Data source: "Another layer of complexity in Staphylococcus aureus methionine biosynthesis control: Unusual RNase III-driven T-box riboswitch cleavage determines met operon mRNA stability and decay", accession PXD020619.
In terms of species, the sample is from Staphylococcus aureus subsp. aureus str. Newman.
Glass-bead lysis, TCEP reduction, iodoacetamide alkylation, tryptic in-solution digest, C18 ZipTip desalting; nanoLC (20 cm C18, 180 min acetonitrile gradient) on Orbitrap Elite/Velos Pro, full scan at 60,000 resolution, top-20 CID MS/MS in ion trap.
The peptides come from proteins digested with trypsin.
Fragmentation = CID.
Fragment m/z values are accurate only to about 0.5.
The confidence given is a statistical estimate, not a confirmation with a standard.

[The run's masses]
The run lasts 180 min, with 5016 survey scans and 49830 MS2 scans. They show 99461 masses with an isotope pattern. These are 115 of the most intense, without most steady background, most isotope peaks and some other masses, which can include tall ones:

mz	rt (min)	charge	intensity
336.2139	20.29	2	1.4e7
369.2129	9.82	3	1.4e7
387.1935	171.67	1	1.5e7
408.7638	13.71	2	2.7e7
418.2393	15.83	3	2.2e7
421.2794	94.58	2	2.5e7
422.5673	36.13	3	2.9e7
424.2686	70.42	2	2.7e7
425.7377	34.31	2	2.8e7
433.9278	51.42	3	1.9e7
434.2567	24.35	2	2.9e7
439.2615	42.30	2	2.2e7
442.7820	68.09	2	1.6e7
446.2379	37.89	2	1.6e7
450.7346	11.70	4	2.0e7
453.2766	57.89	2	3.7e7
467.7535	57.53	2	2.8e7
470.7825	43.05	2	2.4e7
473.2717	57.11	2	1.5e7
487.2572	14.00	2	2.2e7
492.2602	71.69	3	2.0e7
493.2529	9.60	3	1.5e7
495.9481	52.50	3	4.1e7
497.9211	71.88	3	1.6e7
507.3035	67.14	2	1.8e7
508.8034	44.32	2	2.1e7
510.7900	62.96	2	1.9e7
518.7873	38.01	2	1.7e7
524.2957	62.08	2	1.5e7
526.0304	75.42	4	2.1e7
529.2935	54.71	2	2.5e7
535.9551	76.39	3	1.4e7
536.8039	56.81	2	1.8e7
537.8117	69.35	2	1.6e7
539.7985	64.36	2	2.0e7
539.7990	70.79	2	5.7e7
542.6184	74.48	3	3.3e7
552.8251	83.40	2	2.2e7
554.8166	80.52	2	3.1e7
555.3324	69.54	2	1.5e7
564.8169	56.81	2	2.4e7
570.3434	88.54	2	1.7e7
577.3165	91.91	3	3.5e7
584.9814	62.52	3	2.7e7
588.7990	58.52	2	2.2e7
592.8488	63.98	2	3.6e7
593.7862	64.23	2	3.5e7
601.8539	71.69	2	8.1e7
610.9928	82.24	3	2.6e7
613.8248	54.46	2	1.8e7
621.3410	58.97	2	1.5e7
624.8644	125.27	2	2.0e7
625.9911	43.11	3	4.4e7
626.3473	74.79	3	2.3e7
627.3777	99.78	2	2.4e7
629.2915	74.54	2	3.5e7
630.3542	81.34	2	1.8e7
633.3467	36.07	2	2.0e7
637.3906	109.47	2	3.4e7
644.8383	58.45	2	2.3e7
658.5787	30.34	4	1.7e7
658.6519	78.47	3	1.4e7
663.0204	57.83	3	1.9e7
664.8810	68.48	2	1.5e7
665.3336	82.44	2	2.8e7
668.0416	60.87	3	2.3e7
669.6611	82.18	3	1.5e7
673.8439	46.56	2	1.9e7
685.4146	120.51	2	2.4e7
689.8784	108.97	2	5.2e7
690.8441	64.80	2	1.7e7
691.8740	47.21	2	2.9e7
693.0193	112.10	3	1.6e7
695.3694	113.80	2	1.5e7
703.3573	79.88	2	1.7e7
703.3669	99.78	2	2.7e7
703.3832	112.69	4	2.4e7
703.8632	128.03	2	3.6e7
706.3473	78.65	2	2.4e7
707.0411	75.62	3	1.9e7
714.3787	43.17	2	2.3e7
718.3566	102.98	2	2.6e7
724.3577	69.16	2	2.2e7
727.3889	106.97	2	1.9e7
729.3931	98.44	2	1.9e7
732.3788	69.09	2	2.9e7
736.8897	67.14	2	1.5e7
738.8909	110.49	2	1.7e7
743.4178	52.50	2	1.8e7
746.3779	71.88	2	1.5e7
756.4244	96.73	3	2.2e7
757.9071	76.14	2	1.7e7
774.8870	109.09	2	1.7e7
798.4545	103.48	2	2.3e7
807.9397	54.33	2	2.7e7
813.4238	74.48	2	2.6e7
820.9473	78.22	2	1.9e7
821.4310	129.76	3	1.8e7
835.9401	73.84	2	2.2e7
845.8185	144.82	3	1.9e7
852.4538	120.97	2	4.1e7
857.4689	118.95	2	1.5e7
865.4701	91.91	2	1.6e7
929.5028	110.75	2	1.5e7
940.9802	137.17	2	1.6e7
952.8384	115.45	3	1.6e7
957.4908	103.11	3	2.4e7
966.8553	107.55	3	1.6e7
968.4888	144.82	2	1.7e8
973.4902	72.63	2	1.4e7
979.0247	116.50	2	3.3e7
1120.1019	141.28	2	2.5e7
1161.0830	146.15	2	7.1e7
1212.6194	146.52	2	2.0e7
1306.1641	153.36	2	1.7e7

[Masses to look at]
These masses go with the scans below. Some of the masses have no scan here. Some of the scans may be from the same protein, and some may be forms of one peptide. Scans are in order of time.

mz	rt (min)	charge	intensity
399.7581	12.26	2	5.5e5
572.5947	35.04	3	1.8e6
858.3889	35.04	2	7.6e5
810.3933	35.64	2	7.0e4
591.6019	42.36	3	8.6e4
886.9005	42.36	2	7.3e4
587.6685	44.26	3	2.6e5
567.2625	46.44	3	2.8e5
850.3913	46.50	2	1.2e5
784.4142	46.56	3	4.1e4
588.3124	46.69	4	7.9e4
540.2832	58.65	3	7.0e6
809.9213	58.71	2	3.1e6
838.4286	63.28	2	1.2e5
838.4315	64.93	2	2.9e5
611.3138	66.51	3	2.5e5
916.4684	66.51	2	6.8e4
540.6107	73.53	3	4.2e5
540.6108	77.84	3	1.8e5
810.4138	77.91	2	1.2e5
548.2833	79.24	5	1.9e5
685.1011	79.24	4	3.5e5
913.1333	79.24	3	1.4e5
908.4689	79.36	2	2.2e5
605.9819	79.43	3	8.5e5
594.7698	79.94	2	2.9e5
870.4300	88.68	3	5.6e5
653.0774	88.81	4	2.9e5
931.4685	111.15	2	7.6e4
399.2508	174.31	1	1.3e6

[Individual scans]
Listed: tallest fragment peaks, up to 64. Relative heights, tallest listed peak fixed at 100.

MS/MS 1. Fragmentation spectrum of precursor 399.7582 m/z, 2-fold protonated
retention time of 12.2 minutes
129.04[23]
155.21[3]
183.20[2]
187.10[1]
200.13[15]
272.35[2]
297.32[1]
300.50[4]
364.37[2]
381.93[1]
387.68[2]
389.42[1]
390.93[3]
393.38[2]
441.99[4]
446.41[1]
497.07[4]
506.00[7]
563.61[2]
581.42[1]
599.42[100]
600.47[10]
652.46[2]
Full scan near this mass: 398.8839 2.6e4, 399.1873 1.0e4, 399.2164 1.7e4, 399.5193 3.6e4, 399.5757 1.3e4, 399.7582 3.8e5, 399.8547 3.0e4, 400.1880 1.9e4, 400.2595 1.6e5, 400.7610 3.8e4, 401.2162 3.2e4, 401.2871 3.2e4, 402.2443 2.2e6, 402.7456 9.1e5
Fragment annotation: 129.04 = y1-H2O+, 183.20 = b2-NH3+, 200.13 = b2+, 300.50 = y5++, 364.37 = y6++, 390.93 = prec-H2O++, 599.42 = y5+, 600.47 = y5+ M+1, 652.46 = b6+
Peptide matches:
1. AKPLLEK, secure

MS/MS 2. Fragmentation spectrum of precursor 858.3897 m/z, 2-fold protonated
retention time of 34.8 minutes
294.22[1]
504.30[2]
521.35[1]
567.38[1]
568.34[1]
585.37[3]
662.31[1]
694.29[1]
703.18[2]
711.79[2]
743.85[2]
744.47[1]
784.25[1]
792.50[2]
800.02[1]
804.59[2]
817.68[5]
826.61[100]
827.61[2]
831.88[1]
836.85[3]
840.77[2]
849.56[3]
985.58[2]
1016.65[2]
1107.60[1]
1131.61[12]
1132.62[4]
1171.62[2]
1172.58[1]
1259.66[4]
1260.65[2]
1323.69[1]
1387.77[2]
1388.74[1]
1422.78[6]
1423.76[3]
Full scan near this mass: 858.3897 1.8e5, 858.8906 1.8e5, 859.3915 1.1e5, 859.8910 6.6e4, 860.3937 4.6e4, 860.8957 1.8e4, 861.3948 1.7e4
Fragment annotation: 294.22 = y2+, 567.38 = y4-H2O+, 585.37 = y4+, 743.85 = y11++, 849.56 = prec-H2O++, 1131.61 = b9+, 1132.62 = b9+ M+1, 1171.62 = y8+, 1172.58 = y8+ M+1, 1259.66 = b10+, 1260.65 = b10+ M+1, 1422.78 = b11+, 1423.76 = b11+ M+1
Peptide matches:
1. TQVSEWERDQYM[Oxidation]K, secure

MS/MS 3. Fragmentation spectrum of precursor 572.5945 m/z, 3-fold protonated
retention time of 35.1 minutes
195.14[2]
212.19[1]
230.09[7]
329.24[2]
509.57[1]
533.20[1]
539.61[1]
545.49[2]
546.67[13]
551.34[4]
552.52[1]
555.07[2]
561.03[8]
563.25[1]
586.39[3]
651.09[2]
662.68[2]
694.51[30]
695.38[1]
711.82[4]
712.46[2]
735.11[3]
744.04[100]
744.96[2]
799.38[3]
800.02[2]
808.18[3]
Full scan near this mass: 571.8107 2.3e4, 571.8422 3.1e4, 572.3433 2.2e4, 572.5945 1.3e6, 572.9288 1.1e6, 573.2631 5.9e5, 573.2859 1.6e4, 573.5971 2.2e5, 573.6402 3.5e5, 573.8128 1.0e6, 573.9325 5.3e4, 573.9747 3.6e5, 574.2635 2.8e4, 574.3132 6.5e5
Fragment annotation: 230.09 = b2+, 586.39 = y8++, 694.51 = y10++, 711.82 = b11++, 735.11 = y11-H2O++, 744.04 = y11++, 808.18 = y12++
Peptide matches:
1. TQVSEWERDQYM[Oxidation]K, secure

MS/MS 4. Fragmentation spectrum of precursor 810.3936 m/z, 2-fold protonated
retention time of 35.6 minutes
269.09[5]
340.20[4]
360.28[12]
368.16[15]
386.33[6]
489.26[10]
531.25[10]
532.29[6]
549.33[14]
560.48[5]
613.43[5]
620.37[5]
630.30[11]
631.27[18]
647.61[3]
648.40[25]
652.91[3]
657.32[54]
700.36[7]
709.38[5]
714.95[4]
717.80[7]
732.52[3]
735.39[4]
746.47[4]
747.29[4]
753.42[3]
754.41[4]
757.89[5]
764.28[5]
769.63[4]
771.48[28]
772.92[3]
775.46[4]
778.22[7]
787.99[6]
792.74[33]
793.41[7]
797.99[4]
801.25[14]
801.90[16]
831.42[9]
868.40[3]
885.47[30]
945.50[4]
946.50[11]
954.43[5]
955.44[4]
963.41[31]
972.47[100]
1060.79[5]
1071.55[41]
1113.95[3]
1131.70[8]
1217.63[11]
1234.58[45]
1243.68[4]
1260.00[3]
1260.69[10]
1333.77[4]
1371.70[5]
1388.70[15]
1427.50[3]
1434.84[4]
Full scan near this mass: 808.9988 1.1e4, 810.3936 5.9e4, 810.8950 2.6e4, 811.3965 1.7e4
Fragment annotation: 269.09 = b3-H2O+, 360.28 = y3+, 368.16 = b4-H2O+, 489.26 = y4+, 531.25 = b5-H2O+, 549.33 = b5+, 620.37 = a6+, 630.30 = b6-H2O+, 648.40 = b6+, 657.32 = y6+, 735.39 = b7+, 754.41 = y7-NH3+, 771.48 = y7+, 801.25 = prec-H2O++, 831.42 = b8-H2O+, 868.40 = y8-NH3+, 885.47 = y8+, 945.50 = b9-H2O+, 946.50 = b9-NH3+, 954.43 = y9-H2O+, 963.41 = b9+, 972.47 = y9+, 1071.55 = y10+, 1131.70 = b11+, 1217.63 = y11-NH3+, 1234.58 = y11+, 1243.68 = b12-NH3+, 1260.69 = b12+, 1333.77 = y12+, 1371.70 = b13-NH3+, 1388.70 = b13+, 1434.84 = y13+
Peptide matches:
1. [Carbamidomethyl]-GATVYVSNNPAEQGR, uncertain

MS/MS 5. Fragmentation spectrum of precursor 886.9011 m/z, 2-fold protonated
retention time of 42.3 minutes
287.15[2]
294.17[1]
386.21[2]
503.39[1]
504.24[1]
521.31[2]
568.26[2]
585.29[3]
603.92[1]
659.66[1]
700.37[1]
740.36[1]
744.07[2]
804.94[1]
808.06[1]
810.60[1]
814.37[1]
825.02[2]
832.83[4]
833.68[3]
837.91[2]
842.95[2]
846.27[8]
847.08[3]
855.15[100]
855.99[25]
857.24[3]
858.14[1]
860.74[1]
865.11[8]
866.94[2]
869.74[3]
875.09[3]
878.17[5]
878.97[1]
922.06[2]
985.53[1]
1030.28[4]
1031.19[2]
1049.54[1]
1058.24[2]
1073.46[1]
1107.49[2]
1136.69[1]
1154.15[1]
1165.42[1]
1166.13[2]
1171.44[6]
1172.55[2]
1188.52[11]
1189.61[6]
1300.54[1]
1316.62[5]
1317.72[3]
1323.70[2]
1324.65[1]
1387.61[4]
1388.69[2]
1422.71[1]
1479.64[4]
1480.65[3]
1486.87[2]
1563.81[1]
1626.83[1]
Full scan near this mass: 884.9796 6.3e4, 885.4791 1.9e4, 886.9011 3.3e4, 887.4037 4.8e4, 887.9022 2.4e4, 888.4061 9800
Compared with scan 2, this peptide measures about 57.02 Da heavier. Recurring here: scan 2's y2+. Shifted by that mass: scan 2's b9+ to 1188.52, b10+ to 1316.62, b11+ to 1479.64.
Fragment annotation: 287.15 = b2+, 294.17 = y2+, 386.21 = b3+, 1073.46 = b8+, 1188.52 = b9+, 1189.61 = b9+ M+1, 1316.62 = b10+, 1317.72 = b10+ M+1, 1387.61 = y10+, 1388.69 = y10+ M+1, 1479.64 = b11+, 1480.65 = b11+ M+1
Peptide matches:
1. [Carbamidomethyl]-TQVSEWERDQYM[Oxidation]K, probable

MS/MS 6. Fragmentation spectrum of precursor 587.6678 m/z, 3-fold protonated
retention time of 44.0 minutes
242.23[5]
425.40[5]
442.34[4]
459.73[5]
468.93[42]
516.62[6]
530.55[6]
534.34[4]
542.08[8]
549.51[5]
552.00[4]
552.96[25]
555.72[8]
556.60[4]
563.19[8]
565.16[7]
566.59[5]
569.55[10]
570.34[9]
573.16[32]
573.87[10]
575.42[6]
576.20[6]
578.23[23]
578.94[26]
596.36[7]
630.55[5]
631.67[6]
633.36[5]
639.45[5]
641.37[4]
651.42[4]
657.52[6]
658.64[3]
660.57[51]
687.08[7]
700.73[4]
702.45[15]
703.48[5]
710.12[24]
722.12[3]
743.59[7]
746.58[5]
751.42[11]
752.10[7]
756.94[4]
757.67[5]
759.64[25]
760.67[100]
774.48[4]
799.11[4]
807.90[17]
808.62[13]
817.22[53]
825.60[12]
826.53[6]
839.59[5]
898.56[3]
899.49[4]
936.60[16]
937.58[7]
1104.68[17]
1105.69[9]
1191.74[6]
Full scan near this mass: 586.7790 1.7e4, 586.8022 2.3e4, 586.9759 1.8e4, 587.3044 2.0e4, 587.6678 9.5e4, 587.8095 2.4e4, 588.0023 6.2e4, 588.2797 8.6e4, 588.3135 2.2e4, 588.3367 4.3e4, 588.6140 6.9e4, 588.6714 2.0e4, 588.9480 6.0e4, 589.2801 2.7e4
Fragment annotation: 242.23 = b2+, 425.40 = b4-NH3+, 442.34 = b4+, 468.93 = y8++, 530.55 = b11++, 552.96 = y10++, 596.36 = y11++, 630.55 = b13++, 639.45 = b7-H2O+, 657.52 = b7+, 658.64 = b7+ M+1, 660.57 = y13++, 687.08 = b14++, 702.45 = y6+, 703.48 = y6+ M+1, 710.12 = y14++, 743.59 = b15++, 751.42 = y15-H2O++, 760.67 = y15++, 807.90 = b16++ or y16-H2O++, 817.22 = y16++, 825.60 = b9+, 826.53 = b9+ M+1, 839.59 = y7+, 936.60 = y8+, 937.58 = y8+ M+1, 1104.68 = y10+, 1105.69 = y10+ M+1, 1191.74 = y11+
Peptide matches:
1. KITVGASPAPHAEILEK, secure

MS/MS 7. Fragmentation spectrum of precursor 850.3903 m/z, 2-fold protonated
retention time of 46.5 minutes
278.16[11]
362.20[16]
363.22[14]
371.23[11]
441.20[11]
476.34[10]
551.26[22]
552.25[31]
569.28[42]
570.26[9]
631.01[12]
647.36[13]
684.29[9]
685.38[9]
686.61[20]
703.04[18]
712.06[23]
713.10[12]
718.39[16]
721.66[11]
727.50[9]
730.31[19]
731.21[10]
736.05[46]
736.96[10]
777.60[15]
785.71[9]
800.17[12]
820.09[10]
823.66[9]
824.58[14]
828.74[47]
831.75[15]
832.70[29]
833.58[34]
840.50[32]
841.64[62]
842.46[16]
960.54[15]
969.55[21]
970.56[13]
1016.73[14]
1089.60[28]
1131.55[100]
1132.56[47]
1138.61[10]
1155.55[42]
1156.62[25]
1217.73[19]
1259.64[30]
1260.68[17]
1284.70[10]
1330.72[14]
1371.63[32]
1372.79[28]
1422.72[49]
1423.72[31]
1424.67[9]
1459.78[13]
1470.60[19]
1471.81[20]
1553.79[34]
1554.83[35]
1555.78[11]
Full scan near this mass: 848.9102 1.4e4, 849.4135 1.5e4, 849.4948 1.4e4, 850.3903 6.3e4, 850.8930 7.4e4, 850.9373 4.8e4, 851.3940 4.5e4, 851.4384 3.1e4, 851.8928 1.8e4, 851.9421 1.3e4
Against scan 3, the neutral mass is about 16.00 Da lighter. The peaks in common include scan 3's b11++. Moved by the same mass, divided by the ion's charge: that scan's y10++ to 686.61, y11++ to 736.05, y12++ to 800.17.
Fragment annotation: 278.16 = y2+, 441.20 = y3+, 551.26 = y4-H2O+, 569.28 = y4+, 570.26 = y4+ M+1, 684.29 = y5+, 686.61 = y10++, 712.06 = b11++, 736.05 = y11++, 777.60 = b12++, 800.17 = y12++, 840.50 = y6+, 841.64 = prec-H2O++, 969.55 = y7+, 970.56 = y7+ M+1, 1131.55 = b9+, 1132.56 = b9+ M+1, 1138.61 = y8-NH3+, 1155.55 = y8+, 1156.62 = y8+ M+1, 1259.64 = b10+, 1260.68 = b10+ M+1, 1284.70 = y9+, 1371.63 = y10+, 1372.79 = y10+ M+1, 1422.72 = b11+, 1423.72 = b11+ M+1, 1470.60 = y11+, 1553.79 = b12+, 1554.83 = b12+ M+1
Peptide matches:
1. TQVSEWERDQYMK, secure

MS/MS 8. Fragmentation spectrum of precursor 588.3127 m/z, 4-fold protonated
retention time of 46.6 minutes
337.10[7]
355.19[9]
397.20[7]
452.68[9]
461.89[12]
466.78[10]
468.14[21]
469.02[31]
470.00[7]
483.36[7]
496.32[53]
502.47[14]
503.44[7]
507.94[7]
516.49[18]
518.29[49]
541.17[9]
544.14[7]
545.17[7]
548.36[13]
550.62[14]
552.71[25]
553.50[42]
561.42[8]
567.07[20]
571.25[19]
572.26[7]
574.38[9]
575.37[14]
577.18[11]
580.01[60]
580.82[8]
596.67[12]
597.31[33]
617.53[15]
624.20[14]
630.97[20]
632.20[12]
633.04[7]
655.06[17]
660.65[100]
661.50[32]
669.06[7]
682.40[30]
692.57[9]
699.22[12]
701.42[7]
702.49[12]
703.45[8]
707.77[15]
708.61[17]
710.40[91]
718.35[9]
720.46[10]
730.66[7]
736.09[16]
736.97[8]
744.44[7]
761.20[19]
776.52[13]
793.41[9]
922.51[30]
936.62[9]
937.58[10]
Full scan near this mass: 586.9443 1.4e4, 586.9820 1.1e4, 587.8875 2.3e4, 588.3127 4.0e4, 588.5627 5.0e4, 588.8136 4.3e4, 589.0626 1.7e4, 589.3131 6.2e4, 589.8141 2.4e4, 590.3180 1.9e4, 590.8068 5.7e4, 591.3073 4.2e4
Relative to scan 6, this peptide measures about 589.24 Da heavier. The peaks in common include that scan's y6+, y8+, y8++, y11++ and y13++.
Fragment annotation: 469.02 = y8++, 502.47 = y4+, 516.49 = b10++, 580.01 = b12++, 596.67 = y11++, 660.65 = y13++, 702.49 = y6+, 707.77 = b15++, 718.35 = b7+, 936.62 = y8+
Peptide matches:
1. SGSDDKKITVGASPAPHAEILEK, secure

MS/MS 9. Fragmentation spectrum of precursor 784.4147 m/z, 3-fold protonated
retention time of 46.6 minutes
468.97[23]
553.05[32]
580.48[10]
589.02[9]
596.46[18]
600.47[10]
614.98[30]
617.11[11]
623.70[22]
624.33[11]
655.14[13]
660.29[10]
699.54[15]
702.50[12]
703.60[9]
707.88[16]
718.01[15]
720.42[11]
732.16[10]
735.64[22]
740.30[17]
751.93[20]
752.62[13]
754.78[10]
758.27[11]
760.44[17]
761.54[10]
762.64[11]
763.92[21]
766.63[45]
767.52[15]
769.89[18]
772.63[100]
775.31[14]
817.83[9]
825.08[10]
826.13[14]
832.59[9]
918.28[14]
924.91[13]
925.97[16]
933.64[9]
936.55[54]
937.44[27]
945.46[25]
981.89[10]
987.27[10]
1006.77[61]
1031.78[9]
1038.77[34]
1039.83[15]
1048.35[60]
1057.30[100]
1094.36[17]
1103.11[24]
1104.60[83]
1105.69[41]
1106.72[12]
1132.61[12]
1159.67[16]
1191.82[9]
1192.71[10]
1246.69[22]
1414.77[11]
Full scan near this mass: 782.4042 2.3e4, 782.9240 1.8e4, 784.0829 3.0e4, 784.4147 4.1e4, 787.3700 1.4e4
Fragment annotation: 468.97 = y8++, 553.05 = y10++, 580.48 = b12++, 596.46 = y11++, 614.98 = b13-H2O++, 660.29 = y13++, 702.50 = y6+, 707.88 = b15++, 760.44 = y15++, 825.08 = b17++, 924.91 = b19++, 936.55 = y8+, 937.44 = y8+ M+1, 945.46 = y18++, 981.89 = b20++, 1104.60 = y10+, 1105.69 = y10+ M+1, 1159.67 = b12+, 1191.82 = y11+, 1246.69 = b13+, 1414.77 = b15+
Peptide matches:
1. SGSDDKKITVGASPAPHAEILEK selected as M+1, secure

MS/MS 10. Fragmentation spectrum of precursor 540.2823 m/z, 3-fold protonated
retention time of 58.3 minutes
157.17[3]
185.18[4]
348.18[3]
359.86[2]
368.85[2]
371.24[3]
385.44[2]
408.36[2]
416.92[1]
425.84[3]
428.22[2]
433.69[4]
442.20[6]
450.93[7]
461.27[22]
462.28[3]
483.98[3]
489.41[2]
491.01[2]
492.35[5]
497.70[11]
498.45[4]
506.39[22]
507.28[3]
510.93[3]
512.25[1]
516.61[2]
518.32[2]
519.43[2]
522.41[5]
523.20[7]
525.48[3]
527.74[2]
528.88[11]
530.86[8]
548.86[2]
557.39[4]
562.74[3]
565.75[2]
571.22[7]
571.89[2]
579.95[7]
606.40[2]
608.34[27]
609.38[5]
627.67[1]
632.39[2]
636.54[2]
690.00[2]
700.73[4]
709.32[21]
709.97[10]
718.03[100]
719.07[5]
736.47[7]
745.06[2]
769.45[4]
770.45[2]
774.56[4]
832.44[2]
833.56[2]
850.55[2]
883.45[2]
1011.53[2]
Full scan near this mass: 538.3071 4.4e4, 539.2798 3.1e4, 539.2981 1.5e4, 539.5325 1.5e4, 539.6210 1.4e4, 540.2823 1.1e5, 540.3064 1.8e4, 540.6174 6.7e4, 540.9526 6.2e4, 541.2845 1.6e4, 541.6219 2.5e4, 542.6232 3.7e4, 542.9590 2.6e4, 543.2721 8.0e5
Fragment annotation: 157.17 = a2+, 185.18 = b2+, 348.18 = y3+, 385.44 = b7++, 425.84 = y7++, 442.20 = b8++, 461.27 = y4+, 462.28 = y4+ M+1, 497.70 = b9-H2O++ or b9-NH3++, 506.39 = b9++, 579.95 = b10++, 608.34 = y5+, 609.38 = y5+ M+1, 632.39 = y10++, 709.32 = y12-NH3++ or y12-H2O++, 718.03 = y12++, 736.47 = y6+, 769.45 = b7+, 770.45 = b7+ M+1, 774.56 = y13++, 850.55 = y7+, 883.45 = b8+, 1011.53 = b9+
Peptide matches:
1. ALGNHIYNQFINSK, secure

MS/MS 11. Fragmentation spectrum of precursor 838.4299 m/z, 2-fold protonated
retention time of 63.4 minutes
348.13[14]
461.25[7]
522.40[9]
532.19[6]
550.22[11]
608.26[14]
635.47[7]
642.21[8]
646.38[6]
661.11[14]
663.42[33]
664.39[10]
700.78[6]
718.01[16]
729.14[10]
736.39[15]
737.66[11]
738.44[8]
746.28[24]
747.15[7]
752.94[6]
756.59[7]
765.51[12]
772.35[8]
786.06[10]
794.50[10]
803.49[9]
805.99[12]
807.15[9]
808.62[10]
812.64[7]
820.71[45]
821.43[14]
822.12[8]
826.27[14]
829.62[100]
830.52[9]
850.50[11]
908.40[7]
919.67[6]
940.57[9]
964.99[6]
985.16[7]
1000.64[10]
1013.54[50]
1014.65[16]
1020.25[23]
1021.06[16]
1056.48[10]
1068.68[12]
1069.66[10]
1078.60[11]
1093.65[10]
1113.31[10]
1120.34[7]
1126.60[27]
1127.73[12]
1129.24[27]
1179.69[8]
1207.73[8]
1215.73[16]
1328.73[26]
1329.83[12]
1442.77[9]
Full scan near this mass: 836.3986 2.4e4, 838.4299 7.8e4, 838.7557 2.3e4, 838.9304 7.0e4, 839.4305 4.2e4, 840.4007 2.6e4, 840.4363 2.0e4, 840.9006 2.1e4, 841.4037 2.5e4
Compared with scan 10, this peptide measures about 57.02 Da heavier. Recurring here: scan 10's y3+, y4+, y5+, y6+ and y7+. Moved by the same mass, divided by the ion's charge: that scan's b7+ to 826.27, b8+ to 940.57, b9+ to 1068.68, y10++ to 661.11.
Fragment annotation: 348.13 = y3+, 461.25 = y4+, 522.40 = a5+, 532.19 = b5-H2O+, 550.22 = b5+, 608.26 = y5+, 635.47 = a6+, 646.38 = b6-NH3+, 661.11 = y10++, 663.42 = b6+, 664.39 = b6+ M+1, 718.01 = y11++, 736.39 = y6+, 765.51 = b13++, 826.27 = b7+, 829.62 = prec-H2O++, 850.50 = y7+, 940.57 = b8+, 1013.54 = y8+, 1014.65 = y8+ M+1, 1068.68 = b9+, 1069.66 = b9+ M+1, 1126.60 = y9+, 1127.73 = y9+ M+1, 1215.73 = b10+, 1328.73 = b11+, 1329.83 = b11+ M+1, 1442.77 = b12+
Peptide matches:
1. ALGNH[Carbamidomethyl]IYNQFINSK, favoured
2. [Carbamidomethyl]-ALGNHIYNQFINSK, outside chance

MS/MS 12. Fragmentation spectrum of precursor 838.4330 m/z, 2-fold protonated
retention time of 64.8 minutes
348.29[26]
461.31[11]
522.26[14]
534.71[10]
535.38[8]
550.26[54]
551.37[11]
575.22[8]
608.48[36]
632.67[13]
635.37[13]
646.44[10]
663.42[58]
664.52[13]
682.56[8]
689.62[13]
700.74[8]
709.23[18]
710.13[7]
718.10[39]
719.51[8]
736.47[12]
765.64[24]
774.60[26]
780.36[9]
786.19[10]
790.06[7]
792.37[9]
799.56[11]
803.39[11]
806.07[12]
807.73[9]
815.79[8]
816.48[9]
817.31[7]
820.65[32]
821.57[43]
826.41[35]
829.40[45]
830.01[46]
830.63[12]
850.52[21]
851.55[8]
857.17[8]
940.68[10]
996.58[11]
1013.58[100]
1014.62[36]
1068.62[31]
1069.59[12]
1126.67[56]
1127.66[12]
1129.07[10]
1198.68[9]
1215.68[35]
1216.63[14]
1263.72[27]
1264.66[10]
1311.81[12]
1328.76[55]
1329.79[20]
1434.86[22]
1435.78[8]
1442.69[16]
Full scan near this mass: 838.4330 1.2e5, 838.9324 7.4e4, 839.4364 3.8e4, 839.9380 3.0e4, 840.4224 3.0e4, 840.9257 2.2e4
Against scan 10, this peptide measures about 57.03 Da heavier. Recurring here: scan 10's y3+, y4+, y5+, y6+, y7+, y10++, y12++ and y13++. Shifted by that mass: that scan's b7+ to 826.41, b8+ to 940.68, b9+ to 1068.62.
Fragment annotation: 348.29 = y3+, 461.31 = y4+, 522.26 = a5+, 550.26 = b5+, 551.37 = b5+ M+1, 608.48 = y5+, 632.67 = y10++, 635.37 = a6+, 646.44 = b6-NH3+, 663.42 = b6+, 664.52 = b6+ M+1, 689.62 = y11++, 718.10 = y12++, 719.51 = y6-NH3+, 736.47 = y6+, 765.64 = b13++ or y13-H2O++, 774.60 = y13++, 826.41 = b7+, 829.40 = prec-H2O++, 850.52 = y7+, 851.55 = y7+ M+1, 940.68 = b8+, 996.58 = y8-NH3+, 1013.58 = y8+, 1014.62 = y8+ M+1, 1068.62 = b9+, 1069.59 = b9+ M+1, 1126.67 = y9+, 1127.66 = y9+ M+1, 1198.68 = b10-NH3+, 1215.68 = b10+, 1216.63 = b10+ M+1, 1263.72 = y10+, 1264.66 = y10+ M+1, 1311.81 = b11-NH3+, 1328.76 = b11+, 1329.79 = b11+ M+1, 1434.86 = y12+, 1435.78 = y12+ M+1, 1442.69 = b12+
Peptide matches:
1. [Carbamidomethyl]-ALGNHIYNQFINSK, favoured

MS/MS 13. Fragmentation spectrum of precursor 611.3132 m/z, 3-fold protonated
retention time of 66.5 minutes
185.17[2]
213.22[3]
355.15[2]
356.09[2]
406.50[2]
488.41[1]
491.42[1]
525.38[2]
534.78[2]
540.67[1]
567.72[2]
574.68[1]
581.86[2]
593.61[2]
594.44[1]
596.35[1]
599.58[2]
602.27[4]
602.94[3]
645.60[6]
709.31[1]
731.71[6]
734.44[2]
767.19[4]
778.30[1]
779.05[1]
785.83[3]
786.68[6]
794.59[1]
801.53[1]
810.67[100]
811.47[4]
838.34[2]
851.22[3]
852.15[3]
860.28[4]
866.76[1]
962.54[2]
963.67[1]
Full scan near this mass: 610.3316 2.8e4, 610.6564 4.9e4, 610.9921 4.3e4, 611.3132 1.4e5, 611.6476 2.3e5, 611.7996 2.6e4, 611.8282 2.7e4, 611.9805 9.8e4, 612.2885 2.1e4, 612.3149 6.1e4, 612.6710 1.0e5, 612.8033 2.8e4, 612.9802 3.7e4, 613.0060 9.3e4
Fragment annotation: 185.17 = a2+, 213.22 = b2+, 645.60 = y11++, 731.71 = y13++, 767.19 = y14++, 810.67 = y15++, 860.28 = y16++
Peptide matches:
1. IVSAGDVHLEPM[Oxidation]AVYSK, secure

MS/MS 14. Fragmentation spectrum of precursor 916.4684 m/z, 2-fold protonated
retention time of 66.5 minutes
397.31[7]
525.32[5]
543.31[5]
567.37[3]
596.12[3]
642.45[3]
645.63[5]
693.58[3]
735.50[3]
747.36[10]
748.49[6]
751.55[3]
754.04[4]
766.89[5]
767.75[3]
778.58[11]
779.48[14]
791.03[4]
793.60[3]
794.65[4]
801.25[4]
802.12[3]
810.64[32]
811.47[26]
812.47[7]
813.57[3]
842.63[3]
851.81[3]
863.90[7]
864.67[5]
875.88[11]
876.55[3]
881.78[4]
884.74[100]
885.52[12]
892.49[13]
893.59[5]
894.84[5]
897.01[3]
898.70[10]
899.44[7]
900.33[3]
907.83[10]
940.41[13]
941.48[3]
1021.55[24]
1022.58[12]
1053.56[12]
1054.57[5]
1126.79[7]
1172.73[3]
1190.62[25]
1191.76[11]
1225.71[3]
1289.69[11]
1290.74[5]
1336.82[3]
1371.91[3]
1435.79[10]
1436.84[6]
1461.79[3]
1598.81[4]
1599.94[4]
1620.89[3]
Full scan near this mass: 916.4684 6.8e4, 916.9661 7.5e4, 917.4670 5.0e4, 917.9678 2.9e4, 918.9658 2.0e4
Fragment annotation: 397.31 = y3+, 525.32 = b6-H2O+, 543.31 = b6+, 567.37 = y5+, 642.45 = b7+, 766.89 = y14++, 779.48 = b8+, 810.64 = y15++, 811.47 = y7+, 812.47 = y7+ M+1, 892.49 = b9+, 893.59 = b9+ M+1, 907.83 = prec-H2O++, 940.41 = y8+, 941.48 = y8+ M+1, 1021.55 = b10+, 1022.58 = b10+ M+1, 1053.56 = y9+, 1054.57 = y9+ M+1, 1172.73 = y10-H2O+, 1190.62 = y10+, 1191.76 = y10+ M+1, 1289.69 = y11+, 1290.74 = y11+ M+1, 1336.82 = b13+, 1435.79 = b14+, 1436.84 = b14+ M+1, 1461.79 = y13+, 1598.81 = b15+, 1599.94 = b15+ M+1
Peptide matches:
1. IVSAGDVHLEPM[Oxidation]AVYSK, secure

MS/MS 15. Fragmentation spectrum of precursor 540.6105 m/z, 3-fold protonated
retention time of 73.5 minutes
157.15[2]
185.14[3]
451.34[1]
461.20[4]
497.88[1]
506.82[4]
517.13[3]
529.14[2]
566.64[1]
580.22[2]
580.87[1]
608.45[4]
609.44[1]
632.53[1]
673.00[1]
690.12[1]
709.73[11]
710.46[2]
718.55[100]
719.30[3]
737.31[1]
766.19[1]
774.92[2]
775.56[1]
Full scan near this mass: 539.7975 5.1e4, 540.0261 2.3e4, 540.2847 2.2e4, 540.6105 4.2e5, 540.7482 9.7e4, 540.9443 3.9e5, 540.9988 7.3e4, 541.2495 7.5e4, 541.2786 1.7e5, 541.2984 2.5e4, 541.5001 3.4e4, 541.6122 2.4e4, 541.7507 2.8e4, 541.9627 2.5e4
Fragment annotation: 185.14 = b2+, 461.20 = y4+, 506.82 = b9++, 517.13 = y13+++, 608.45 = y5+, 609.44 = y5+ M+1, 709.73 = y12-H2O++ or y12-NH3++, 718.55 = y12++, 719.30 = y6-NH3+, 774.92 = y13++
Peptide matches:
1. ALGNHIYN[Deamidated]QFINSK, uncertain
2. ALGNHIYNQ[Deamidated]FINSK, outside chance
3. ALGN[Deamidated]HIYNQFINSK, outside chance

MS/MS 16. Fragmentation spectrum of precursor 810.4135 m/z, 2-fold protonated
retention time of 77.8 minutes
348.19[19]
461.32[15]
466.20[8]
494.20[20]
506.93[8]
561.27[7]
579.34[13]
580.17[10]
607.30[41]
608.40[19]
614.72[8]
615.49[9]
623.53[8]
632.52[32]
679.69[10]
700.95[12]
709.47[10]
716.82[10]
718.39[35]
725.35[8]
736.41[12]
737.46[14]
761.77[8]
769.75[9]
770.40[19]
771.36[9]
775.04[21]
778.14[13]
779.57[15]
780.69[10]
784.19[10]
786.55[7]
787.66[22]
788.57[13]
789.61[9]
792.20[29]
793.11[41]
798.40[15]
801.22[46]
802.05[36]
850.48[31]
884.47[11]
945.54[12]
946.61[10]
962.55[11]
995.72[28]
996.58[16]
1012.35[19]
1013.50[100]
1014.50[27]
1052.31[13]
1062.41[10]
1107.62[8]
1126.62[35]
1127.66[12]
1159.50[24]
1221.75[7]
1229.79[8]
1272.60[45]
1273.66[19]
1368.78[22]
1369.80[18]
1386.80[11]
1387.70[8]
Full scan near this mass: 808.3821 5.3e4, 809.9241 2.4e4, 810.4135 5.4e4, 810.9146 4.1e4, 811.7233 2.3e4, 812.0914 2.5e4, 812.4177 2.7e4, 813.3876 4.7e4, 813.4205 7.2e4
Relative to scan 10, the neutral mass is about 0.99 Da heavier. Recurring here: scan 10's y3+, y4+, y6+, y7+, y10++ and y13++.
Fragment annotation: 348.19 = y3+, 461.32 = y4+, 466.20 = a5+, 494.20 = b5+, 506.93 = b9++, 579.34 = a6+, 607.30 = b6+, 623.53 = y10-H2O++, 632.52 = y10++, 718.39 = y12++ or y6-H2O+, 736.41 = y6+, 737.46 = b13++, 770.40 = b7+, 771.36 = b7+ M+1, 775.04 = y13++, 801.22 = prec-H2O++, 850.48 = y7+, 884.47 = b8+, 1012.35 = b9+, 1013.50 = y8+, 1014.50 = y8+ M+1, 1126.62 = y9+, 1127.66 = y9+ M+1, 1159.50 = b10+, 1272.60 = b11+, 1273.66 = b11+ M+1, 1386.80 = b12+, 1387.70 = b12+ M+1
Peptide matches:
1. ALGN[Deamidated]HIYNQFINSK, probable

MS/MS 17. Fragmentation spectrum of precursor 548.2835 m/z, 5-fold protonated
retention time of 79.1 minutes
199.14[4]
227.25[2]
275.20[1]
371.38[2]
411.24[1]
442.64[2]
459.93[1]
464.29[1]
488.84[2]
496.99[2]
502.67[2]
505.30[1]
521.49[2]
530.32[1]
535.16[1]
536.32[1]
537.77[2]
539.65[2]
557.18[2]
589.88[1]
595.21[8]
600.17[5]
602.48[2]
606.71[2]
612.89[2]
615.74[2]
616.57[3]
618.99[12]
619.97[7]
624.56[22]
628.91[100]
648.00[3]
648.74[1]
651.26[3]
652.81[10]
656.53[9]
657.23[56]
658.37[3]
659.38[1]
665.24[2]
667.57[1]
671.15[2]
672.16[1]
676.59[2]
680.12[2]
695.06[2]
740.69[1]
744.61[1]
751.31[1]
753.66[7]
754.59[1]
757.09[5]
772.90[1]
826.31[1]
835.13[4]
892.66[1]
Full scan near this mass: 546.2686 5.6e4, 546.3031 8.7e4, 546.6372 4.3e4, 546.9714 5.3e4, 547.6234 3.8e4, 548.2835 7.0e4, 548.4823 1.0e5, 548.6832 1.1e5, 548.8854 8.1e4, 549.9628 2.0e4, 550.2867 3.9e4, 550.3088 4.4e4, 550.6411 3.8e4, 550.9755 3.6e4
Fragment annotation: 199.14 = a2+, 227.25 = b2+, 595.21 = y14+++, 618.99 = y15+++, 656.53 = b6+, 657.23 = y16+++, 680.12 = y11++, 753.66 = y12++, 835.13 = y13++
Peptide matches:
1. LLDKGEIDANYFQHTPYLNTEKK, secure

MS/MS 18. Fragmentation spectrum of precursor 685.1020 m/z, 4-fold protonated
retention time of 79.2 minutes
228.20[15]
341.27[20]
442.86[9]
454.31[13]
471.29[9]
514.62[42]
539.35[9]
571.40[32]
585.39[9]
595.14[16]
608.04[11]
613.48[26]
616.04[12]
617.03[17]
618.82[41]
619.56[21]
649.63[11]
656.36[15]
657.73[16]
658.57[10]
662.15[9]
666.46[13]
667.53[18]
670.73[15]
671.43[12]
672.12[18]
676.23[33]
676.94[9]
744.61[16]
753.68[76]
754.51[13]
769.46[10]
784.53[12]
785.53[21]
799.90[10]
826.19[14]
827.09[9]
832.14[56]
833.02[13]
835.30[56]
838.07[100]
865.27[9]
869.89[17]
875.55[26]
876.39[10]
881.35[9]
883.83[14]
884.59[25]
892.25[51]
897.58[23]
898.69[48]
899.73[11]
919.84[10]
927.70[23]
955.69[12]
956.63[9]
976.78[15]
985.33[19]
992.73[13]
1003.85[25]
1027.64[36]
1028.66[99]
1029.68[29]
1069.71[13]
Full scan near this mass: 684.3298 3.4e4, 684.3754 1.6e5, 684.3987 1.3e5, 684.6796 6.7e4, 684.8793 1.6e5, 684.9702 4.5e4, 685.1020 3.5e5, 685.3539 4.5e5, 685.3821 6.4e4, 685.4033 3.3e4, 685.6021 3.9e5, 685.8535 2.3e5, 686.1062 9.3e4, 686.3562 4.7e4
Same neutral mass as scan 17, in a different charge state and at about the same time. Shared peaks include that scan's b6+, y12++, y13++ and y15+++.
Fragment annotation: 442.86 = b8++, 617.03 = b11++, 618.82 = y15+++, 656.36 = b6+, 753.68 = y12++, 769.46 = b7+, 835.30 = y13++, 838.07 = y21+++, 884.59 = b8+, 892.25 = y14++, 927.70 = y15++, 955.69 = b9+, 956.63 = b9+ M+1, 985.33 = y16++, 992.73 = y8+, 1003.85 = b17++, 1069.71 = b10+
Peptide matches:
1. LLDKGEIDANYFQHTPYLNTEKK, secure

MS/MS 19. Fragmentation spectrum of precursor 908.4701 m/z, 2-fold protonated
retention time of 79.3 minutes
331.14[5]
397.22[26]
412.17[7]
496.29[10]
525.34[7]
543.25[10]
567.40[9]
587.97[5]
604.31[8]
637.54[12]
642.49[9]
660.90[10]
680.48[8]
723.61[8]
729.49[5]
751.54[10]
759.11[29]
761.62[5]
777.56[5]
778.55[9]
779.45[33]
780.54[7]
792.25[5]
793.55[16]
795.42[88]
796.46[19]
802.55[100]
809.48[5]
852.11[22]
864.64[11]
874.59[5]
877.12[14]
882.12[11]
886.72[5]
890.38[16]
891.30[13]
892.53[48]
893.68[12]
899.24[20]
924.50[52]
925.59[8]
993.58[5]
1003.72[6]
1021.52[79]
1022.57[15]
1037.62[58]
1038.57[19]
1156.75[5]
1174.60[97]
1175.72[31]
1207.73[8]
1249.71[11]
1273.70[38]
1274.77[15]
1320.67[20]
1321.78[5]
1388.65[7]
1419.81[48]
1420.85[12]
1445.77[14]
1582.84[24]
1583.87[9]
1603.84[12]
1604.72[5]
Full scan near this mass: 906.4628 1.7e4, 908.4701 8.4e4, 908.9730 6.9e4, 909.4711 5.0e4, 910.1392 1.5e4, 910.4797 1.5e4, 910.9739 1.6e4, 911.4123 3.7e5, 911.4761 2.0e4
Compared with scan 13, this peptide measures about 15.99 Da lighter. Moved by the same mass, divided by the ion's charge: scan 13's y11++ to 637.54, y13++ to 723.61, y14++ to 759.11, y15++ to 802.55, y16++ to 852.11.
Fragment annotation: 397.22 = y3+, 496.29 = y4+, 525.34 = b6-H2O+, 543.25 = b6+, 567.40 = y5+, 587.97 = y10++, 637.54 = y11++, 642.49 = b7+, 660.90 = b13++, 723.61 = y13++, 759.11 = y14++, 777.56 = y7-H2O+, 779.45 = b8+, 780.54 = b8+ M+1, 793.55 = y15-H2O++, 795.42 = y7+, 796.46 = y7+ M+1, 802.55 = y15++, 852.11 = y16++, 874.59 = b9-H2O+, 892.53 = b9+, 893.68 = b9+ M+1, 924.50 = y8+, 925.59 = y8+ M+1, 993.58 = a10+, 1021.52 = b10+, 1022.57 = b10+ M+1, 1037.62 = y9+, 1038.57 = y9+ M+1, 1156.75 = y10-H2O+, 1174.60 = y10+, 1175.72 = y10+ M+1, 1249.71 = b12+, 1273.70 = y11+, 1274.77 = y11+ M+1, 1320.67 = b13+, 1321.78 = b13+ M+1, 1388.65 = y12+, 1419.81 = b14+, 1420.85 = b14+ M+1, 1445.77 = y13+, 1582.84 = b15+, 1583.87 = b15+ M+1, 1603.84 = y15+, 1604.72 = y15+ M+1
Peptide matches:
1. IVSAGDVHLEPMAVYSK, secure

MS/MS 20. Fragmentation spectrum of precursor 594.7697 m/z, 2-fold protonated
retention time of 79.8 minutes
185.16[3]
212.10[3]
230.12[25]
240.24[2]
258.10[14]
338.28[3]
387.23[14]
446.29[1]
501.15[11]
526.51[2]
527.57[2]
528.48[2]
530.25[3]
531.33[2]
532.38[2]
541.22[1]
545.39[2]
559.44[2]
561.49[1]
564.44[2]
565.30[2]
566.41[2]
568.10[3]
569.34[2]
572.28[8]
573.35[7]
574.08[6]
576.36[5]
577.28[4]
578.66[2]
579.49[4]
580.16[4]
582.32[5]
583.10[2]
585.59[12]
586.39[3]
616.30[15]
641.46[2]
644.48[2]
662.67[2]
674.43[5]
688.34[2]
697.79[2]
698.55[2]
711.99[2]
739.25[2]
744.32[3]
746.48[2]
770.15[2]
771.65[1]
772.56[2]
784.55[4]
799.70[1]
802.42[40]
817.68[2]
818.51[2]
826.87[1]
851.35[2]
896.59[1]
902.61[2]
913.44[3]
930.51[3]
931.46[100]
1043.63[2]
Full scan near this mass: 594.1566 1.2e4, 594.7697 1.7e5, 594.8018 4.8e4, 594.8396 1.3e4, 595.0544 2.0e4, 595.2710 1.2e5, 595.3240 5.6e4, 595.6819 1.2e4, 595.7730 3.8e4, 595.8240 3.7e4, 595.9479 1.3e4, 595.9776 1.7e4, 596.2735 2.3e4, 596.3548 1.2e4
Fragment annotation: 230.12 = a2+, 258.10 = b2+, 338.28 = y2+, 387.23 = b3+, 501.15 = y3+, 545.39 = a4+, 573.35 = b4+, 585.59 = prec-H2O++, 616.30 = y4+, 688.34 = b5+, 802.42 = y5+, 851.35 = b6+, 913.44 = y6-H2O+, 931.46 = y6+
Peptide matches:
1. [Carbamidomethyl]-SIEWDYYR, favoured

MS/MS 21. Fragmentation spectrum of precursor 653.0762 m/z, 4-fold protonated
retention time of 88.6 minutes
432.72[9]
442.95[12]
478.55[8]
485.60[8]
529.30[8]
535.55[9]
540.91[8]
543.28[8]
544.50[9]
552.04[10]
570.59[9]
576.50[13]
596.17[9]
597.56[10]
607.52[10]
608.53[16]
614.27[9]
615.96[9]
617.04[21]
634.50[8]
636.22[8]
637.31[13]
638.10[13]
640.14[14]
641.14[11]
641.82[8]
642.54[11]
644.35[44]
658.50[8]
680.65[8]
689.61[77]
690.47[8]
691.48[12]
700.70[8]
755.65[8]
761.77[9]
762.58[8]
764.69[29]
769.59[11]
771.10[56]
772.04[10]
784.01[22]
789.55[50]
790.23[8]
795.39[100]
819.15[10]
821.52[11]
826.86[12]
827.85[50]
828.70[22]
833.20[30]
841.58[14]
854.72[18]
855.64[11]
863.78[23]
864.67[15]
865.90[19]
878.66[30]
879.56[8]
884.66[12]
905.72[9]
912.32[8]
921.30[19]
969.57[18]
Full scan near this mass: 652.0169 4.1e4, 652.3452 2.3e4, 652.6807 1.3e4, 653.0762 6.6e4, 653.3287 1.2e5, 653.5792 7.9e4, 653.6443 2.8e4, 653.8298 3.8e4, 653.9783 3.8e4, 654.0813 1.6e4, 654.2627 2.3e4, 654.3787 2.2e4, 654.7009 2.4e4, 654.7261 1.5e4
Compared with scan 18, the neutral mass is about 128.10 Da lighter. Shared peaks include scan 18's b7+, b8++ and b11++. Moved by the same mass, divided by the ion's charge: scan 18's y12++ to 689.61 (y11++ here), y13++ to 771.10 (y12++ here), y14++ to 827.85 (y13++ here), y21+++ to 795.39 (y20+++ here).
Fragment annotation: 442.95 = b8++, 617.04 = b11++, 689.61 = y11++, 769.59 = b7+, 771.10 = y12++, 795.39 = y20+++, 827.85 = y13++
Peptide matches:
1. LLDKGEIDANYFQHTPYLNTEK, secure

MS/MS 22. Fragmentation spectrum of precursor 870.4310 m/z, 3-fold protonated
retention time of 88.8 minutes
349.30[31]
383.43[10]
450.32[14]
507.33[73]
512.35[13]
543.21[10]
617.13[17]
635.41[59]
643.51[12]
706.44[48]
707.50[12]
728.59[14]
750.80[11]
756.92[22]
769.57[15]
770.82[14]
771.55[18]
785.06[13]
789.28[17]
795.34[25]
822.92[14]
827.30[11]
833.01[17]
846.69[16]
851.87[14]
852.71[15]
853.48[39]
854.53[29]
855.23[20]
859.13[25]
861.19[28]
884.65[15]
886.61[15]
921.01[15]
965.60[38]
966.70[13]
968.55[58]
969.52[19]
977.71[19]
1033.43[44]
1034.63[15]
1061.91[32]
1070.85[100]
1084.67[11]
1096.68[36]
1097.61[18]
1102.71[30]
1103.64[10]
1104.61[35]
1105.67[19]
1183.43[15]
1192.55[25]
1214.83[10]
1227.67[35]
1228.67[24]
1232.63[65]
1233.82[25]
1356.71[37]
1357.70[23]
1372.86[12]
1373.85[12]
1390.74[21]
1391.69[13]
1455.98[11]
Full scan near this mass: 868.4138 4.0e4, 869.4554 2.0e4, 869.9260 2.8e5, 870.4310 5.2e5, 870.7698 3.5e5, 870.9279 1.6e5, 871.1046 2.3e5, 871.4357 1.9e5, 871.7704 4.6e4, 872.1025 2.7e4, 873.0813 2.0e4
The same neutral mass as scan 21, at another charge and at about the same time. Recurring here: scan 21's b7+, b11++ and y20+++.
Fragment annotation: 617.13 = b11++, 756.92 = y19+++, 769.57 = b7+, 795.34 = y20+++, 822.92 = b14++, 833.01 = y21+++, 884.65 = b8+, 921.01 = y15++, 965.60 = y8+, 966.70 = y8+ M+1, 977.71 = y16++, 1070.85 = y18++, 1084.67 = y9-H2O+, 1102.71 = y9+, 1103.64 = y9+ M+1, 1192.55 = y20++
Peptide matches:
1. LLDKGEIDANYFQHTPYLNTEK, probable

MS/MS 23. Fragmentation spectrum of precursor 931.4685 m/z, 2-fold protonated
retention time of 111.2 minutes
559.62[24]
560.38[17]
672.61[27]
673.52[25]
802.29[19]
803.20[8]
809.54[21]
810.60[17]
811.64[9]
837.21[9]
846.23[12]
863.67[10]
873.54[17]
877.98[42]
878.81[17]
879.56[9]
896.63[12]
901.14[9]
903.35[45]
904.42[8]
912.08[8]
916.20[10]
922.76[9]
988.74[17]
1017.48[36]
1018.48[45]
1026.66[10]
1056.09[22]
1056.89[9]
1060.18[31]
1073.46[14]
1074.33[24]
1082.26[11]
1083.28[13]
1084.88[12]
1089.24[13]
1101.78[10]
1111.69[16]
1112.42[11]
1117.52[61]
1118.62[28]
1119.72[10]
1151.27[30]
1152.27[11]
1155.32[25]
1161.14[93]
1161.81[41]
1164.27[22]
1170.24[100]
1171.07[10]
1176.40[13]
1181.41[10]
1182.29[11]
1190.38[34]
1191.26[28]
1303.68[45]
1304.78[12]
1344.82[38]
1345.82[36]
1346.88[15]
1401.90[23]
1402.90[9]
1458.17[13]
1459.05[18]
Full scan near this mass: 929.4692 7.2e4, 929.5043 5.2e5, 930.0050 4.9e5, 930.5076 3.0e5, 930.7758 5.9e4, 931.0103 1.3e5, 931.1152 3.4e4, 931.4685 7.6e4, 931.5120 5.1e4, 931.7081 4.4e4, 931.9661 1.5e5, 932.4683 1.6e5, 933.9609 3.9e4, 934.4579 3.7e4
Fragment annotation: nothing assigned
Peptide matches: no peptide assigned

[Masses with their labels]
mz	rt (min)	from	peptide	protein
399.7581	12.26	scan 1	AKPLLEK	Lipoprotein (A0A0H3K6X5)
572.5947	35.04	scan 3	TQVSEWERDQYM[Oxidation]K	glnA
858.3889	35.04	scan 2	TQVSEWERDQYM[Oxidation]K	glnA
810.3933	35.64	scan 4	[Carbamidomethyl]-GATVYVSNNPAEQGR (uncertain)	Lipoprotein (A0A0H3K6X5), if the peptide is right
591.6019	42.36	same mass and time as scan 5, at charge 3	[Carbamidomethyl]-TQVSEWERDQYM[Oxidation]K	glnA
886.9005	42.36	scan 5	[Carbamidomethyl]-TQVSEWERDQYM[Oxidation]K	glnA
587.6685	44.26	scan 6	KITVGASPAPHAEILEK	Lipoprotein (A0A0H3K6X5)
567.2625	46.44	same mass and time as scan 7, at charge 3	TQVSEWERDQYMK	glnA
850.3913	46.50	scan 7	TQVSEWERDQYMK	glnA
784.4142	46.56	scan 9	SGSDDKKITVGASPAPHAEILEK selected as M+1	Lipoprotein (A0A0H3K6X5)
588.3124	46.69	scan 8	SGSDDKKITVGASPAPHAEILEK	Lipoprotein (A0A0H3K6X5)
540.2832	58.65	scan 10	ALGNHIYNQFINSK	glnA
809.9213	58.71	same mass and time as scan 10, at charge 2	ALGNHIYNQFINSK	glnA
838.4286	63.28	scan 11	ALGNH[Carbamidomethyl]IYNQFINSK (site uncertain)	glnA
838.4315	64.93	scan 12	[Carbamidomethyl]-ALGNHIYNQFINSK (uncertain)	glnA, if the peptide is right
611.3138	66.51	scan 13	IVSAGDVHLEPM[Oxidation]AVYSK	Lipoprotein (A0A0H3K6X5)
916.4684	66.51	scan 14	IVSAGDVHLEPM[Oxidation]AVYSK	Lipoprotein (A0A0H3K6X5)
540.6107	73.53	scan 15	ALGNHIYN[Deamidated]QFINSK (site uncertain)	glnA
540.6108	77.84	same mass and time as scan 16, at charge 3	ALGN[Deamidated]HIYNQFINSK	glnA
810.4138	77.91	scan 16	ALGN[Deamidated]HIYNQFINSK	glnA
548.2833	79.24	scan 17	LLDKGEIDANYFQHTPYLNTEKK	Lipoprotein (A0A0H3K6X5)
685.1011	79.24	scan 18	LLDKGEIDANYFQHTPYLNTEKK	Lipoprotein (A0A0H3K6X5)
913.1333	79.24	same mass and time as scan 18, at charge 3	LLDKGEIDANYFQHTPYLNTEKK	Lipoprotein (A0A0H3K6X5)
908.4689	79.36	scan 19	IVSAGDVHLEPMAVYSK	Lipoprotein (A0A0H3K6X5)
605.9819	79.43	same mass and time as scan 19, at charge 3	IVSAGDVHLEPMAVYSK	Lipoprotein (A0A0H3K6X5)
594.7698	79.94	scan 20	[Carbamidomethyl]-SIEWDYYR (uncertain)	glnA, if the peptide is right
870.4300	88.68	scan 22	LLDKGEIDANYFQHTPYLNTEK	Lipoprotein (A0A0H3K6X5)
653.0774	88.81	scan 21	LLDKGEIDANYFQHTPYLNTEK	Lipoprotein (A0A0H3K6X5)
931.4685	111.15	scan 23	no label	-
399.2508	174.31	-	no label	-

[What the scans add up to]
- Scans 1, 6, 8, 9, 13, 14, 17, 18, 19, 21 and 22: 6 peptides of Lipoprotein (NWMN_0782, A0A0H3K6X5). These scans cover residues 26-55, 74-96 and 102-118 of its 273 residues. Scan 4 may belong here too.
- Scans 2, 3, 5, 7, 10, 11, 15 and 16: 2 peptides of Glutamine synthetase (glnA, P0A040). These scans cover residues 410-423 and 432-444 of its 446 residues. Scans 12 and 20 may belong here too.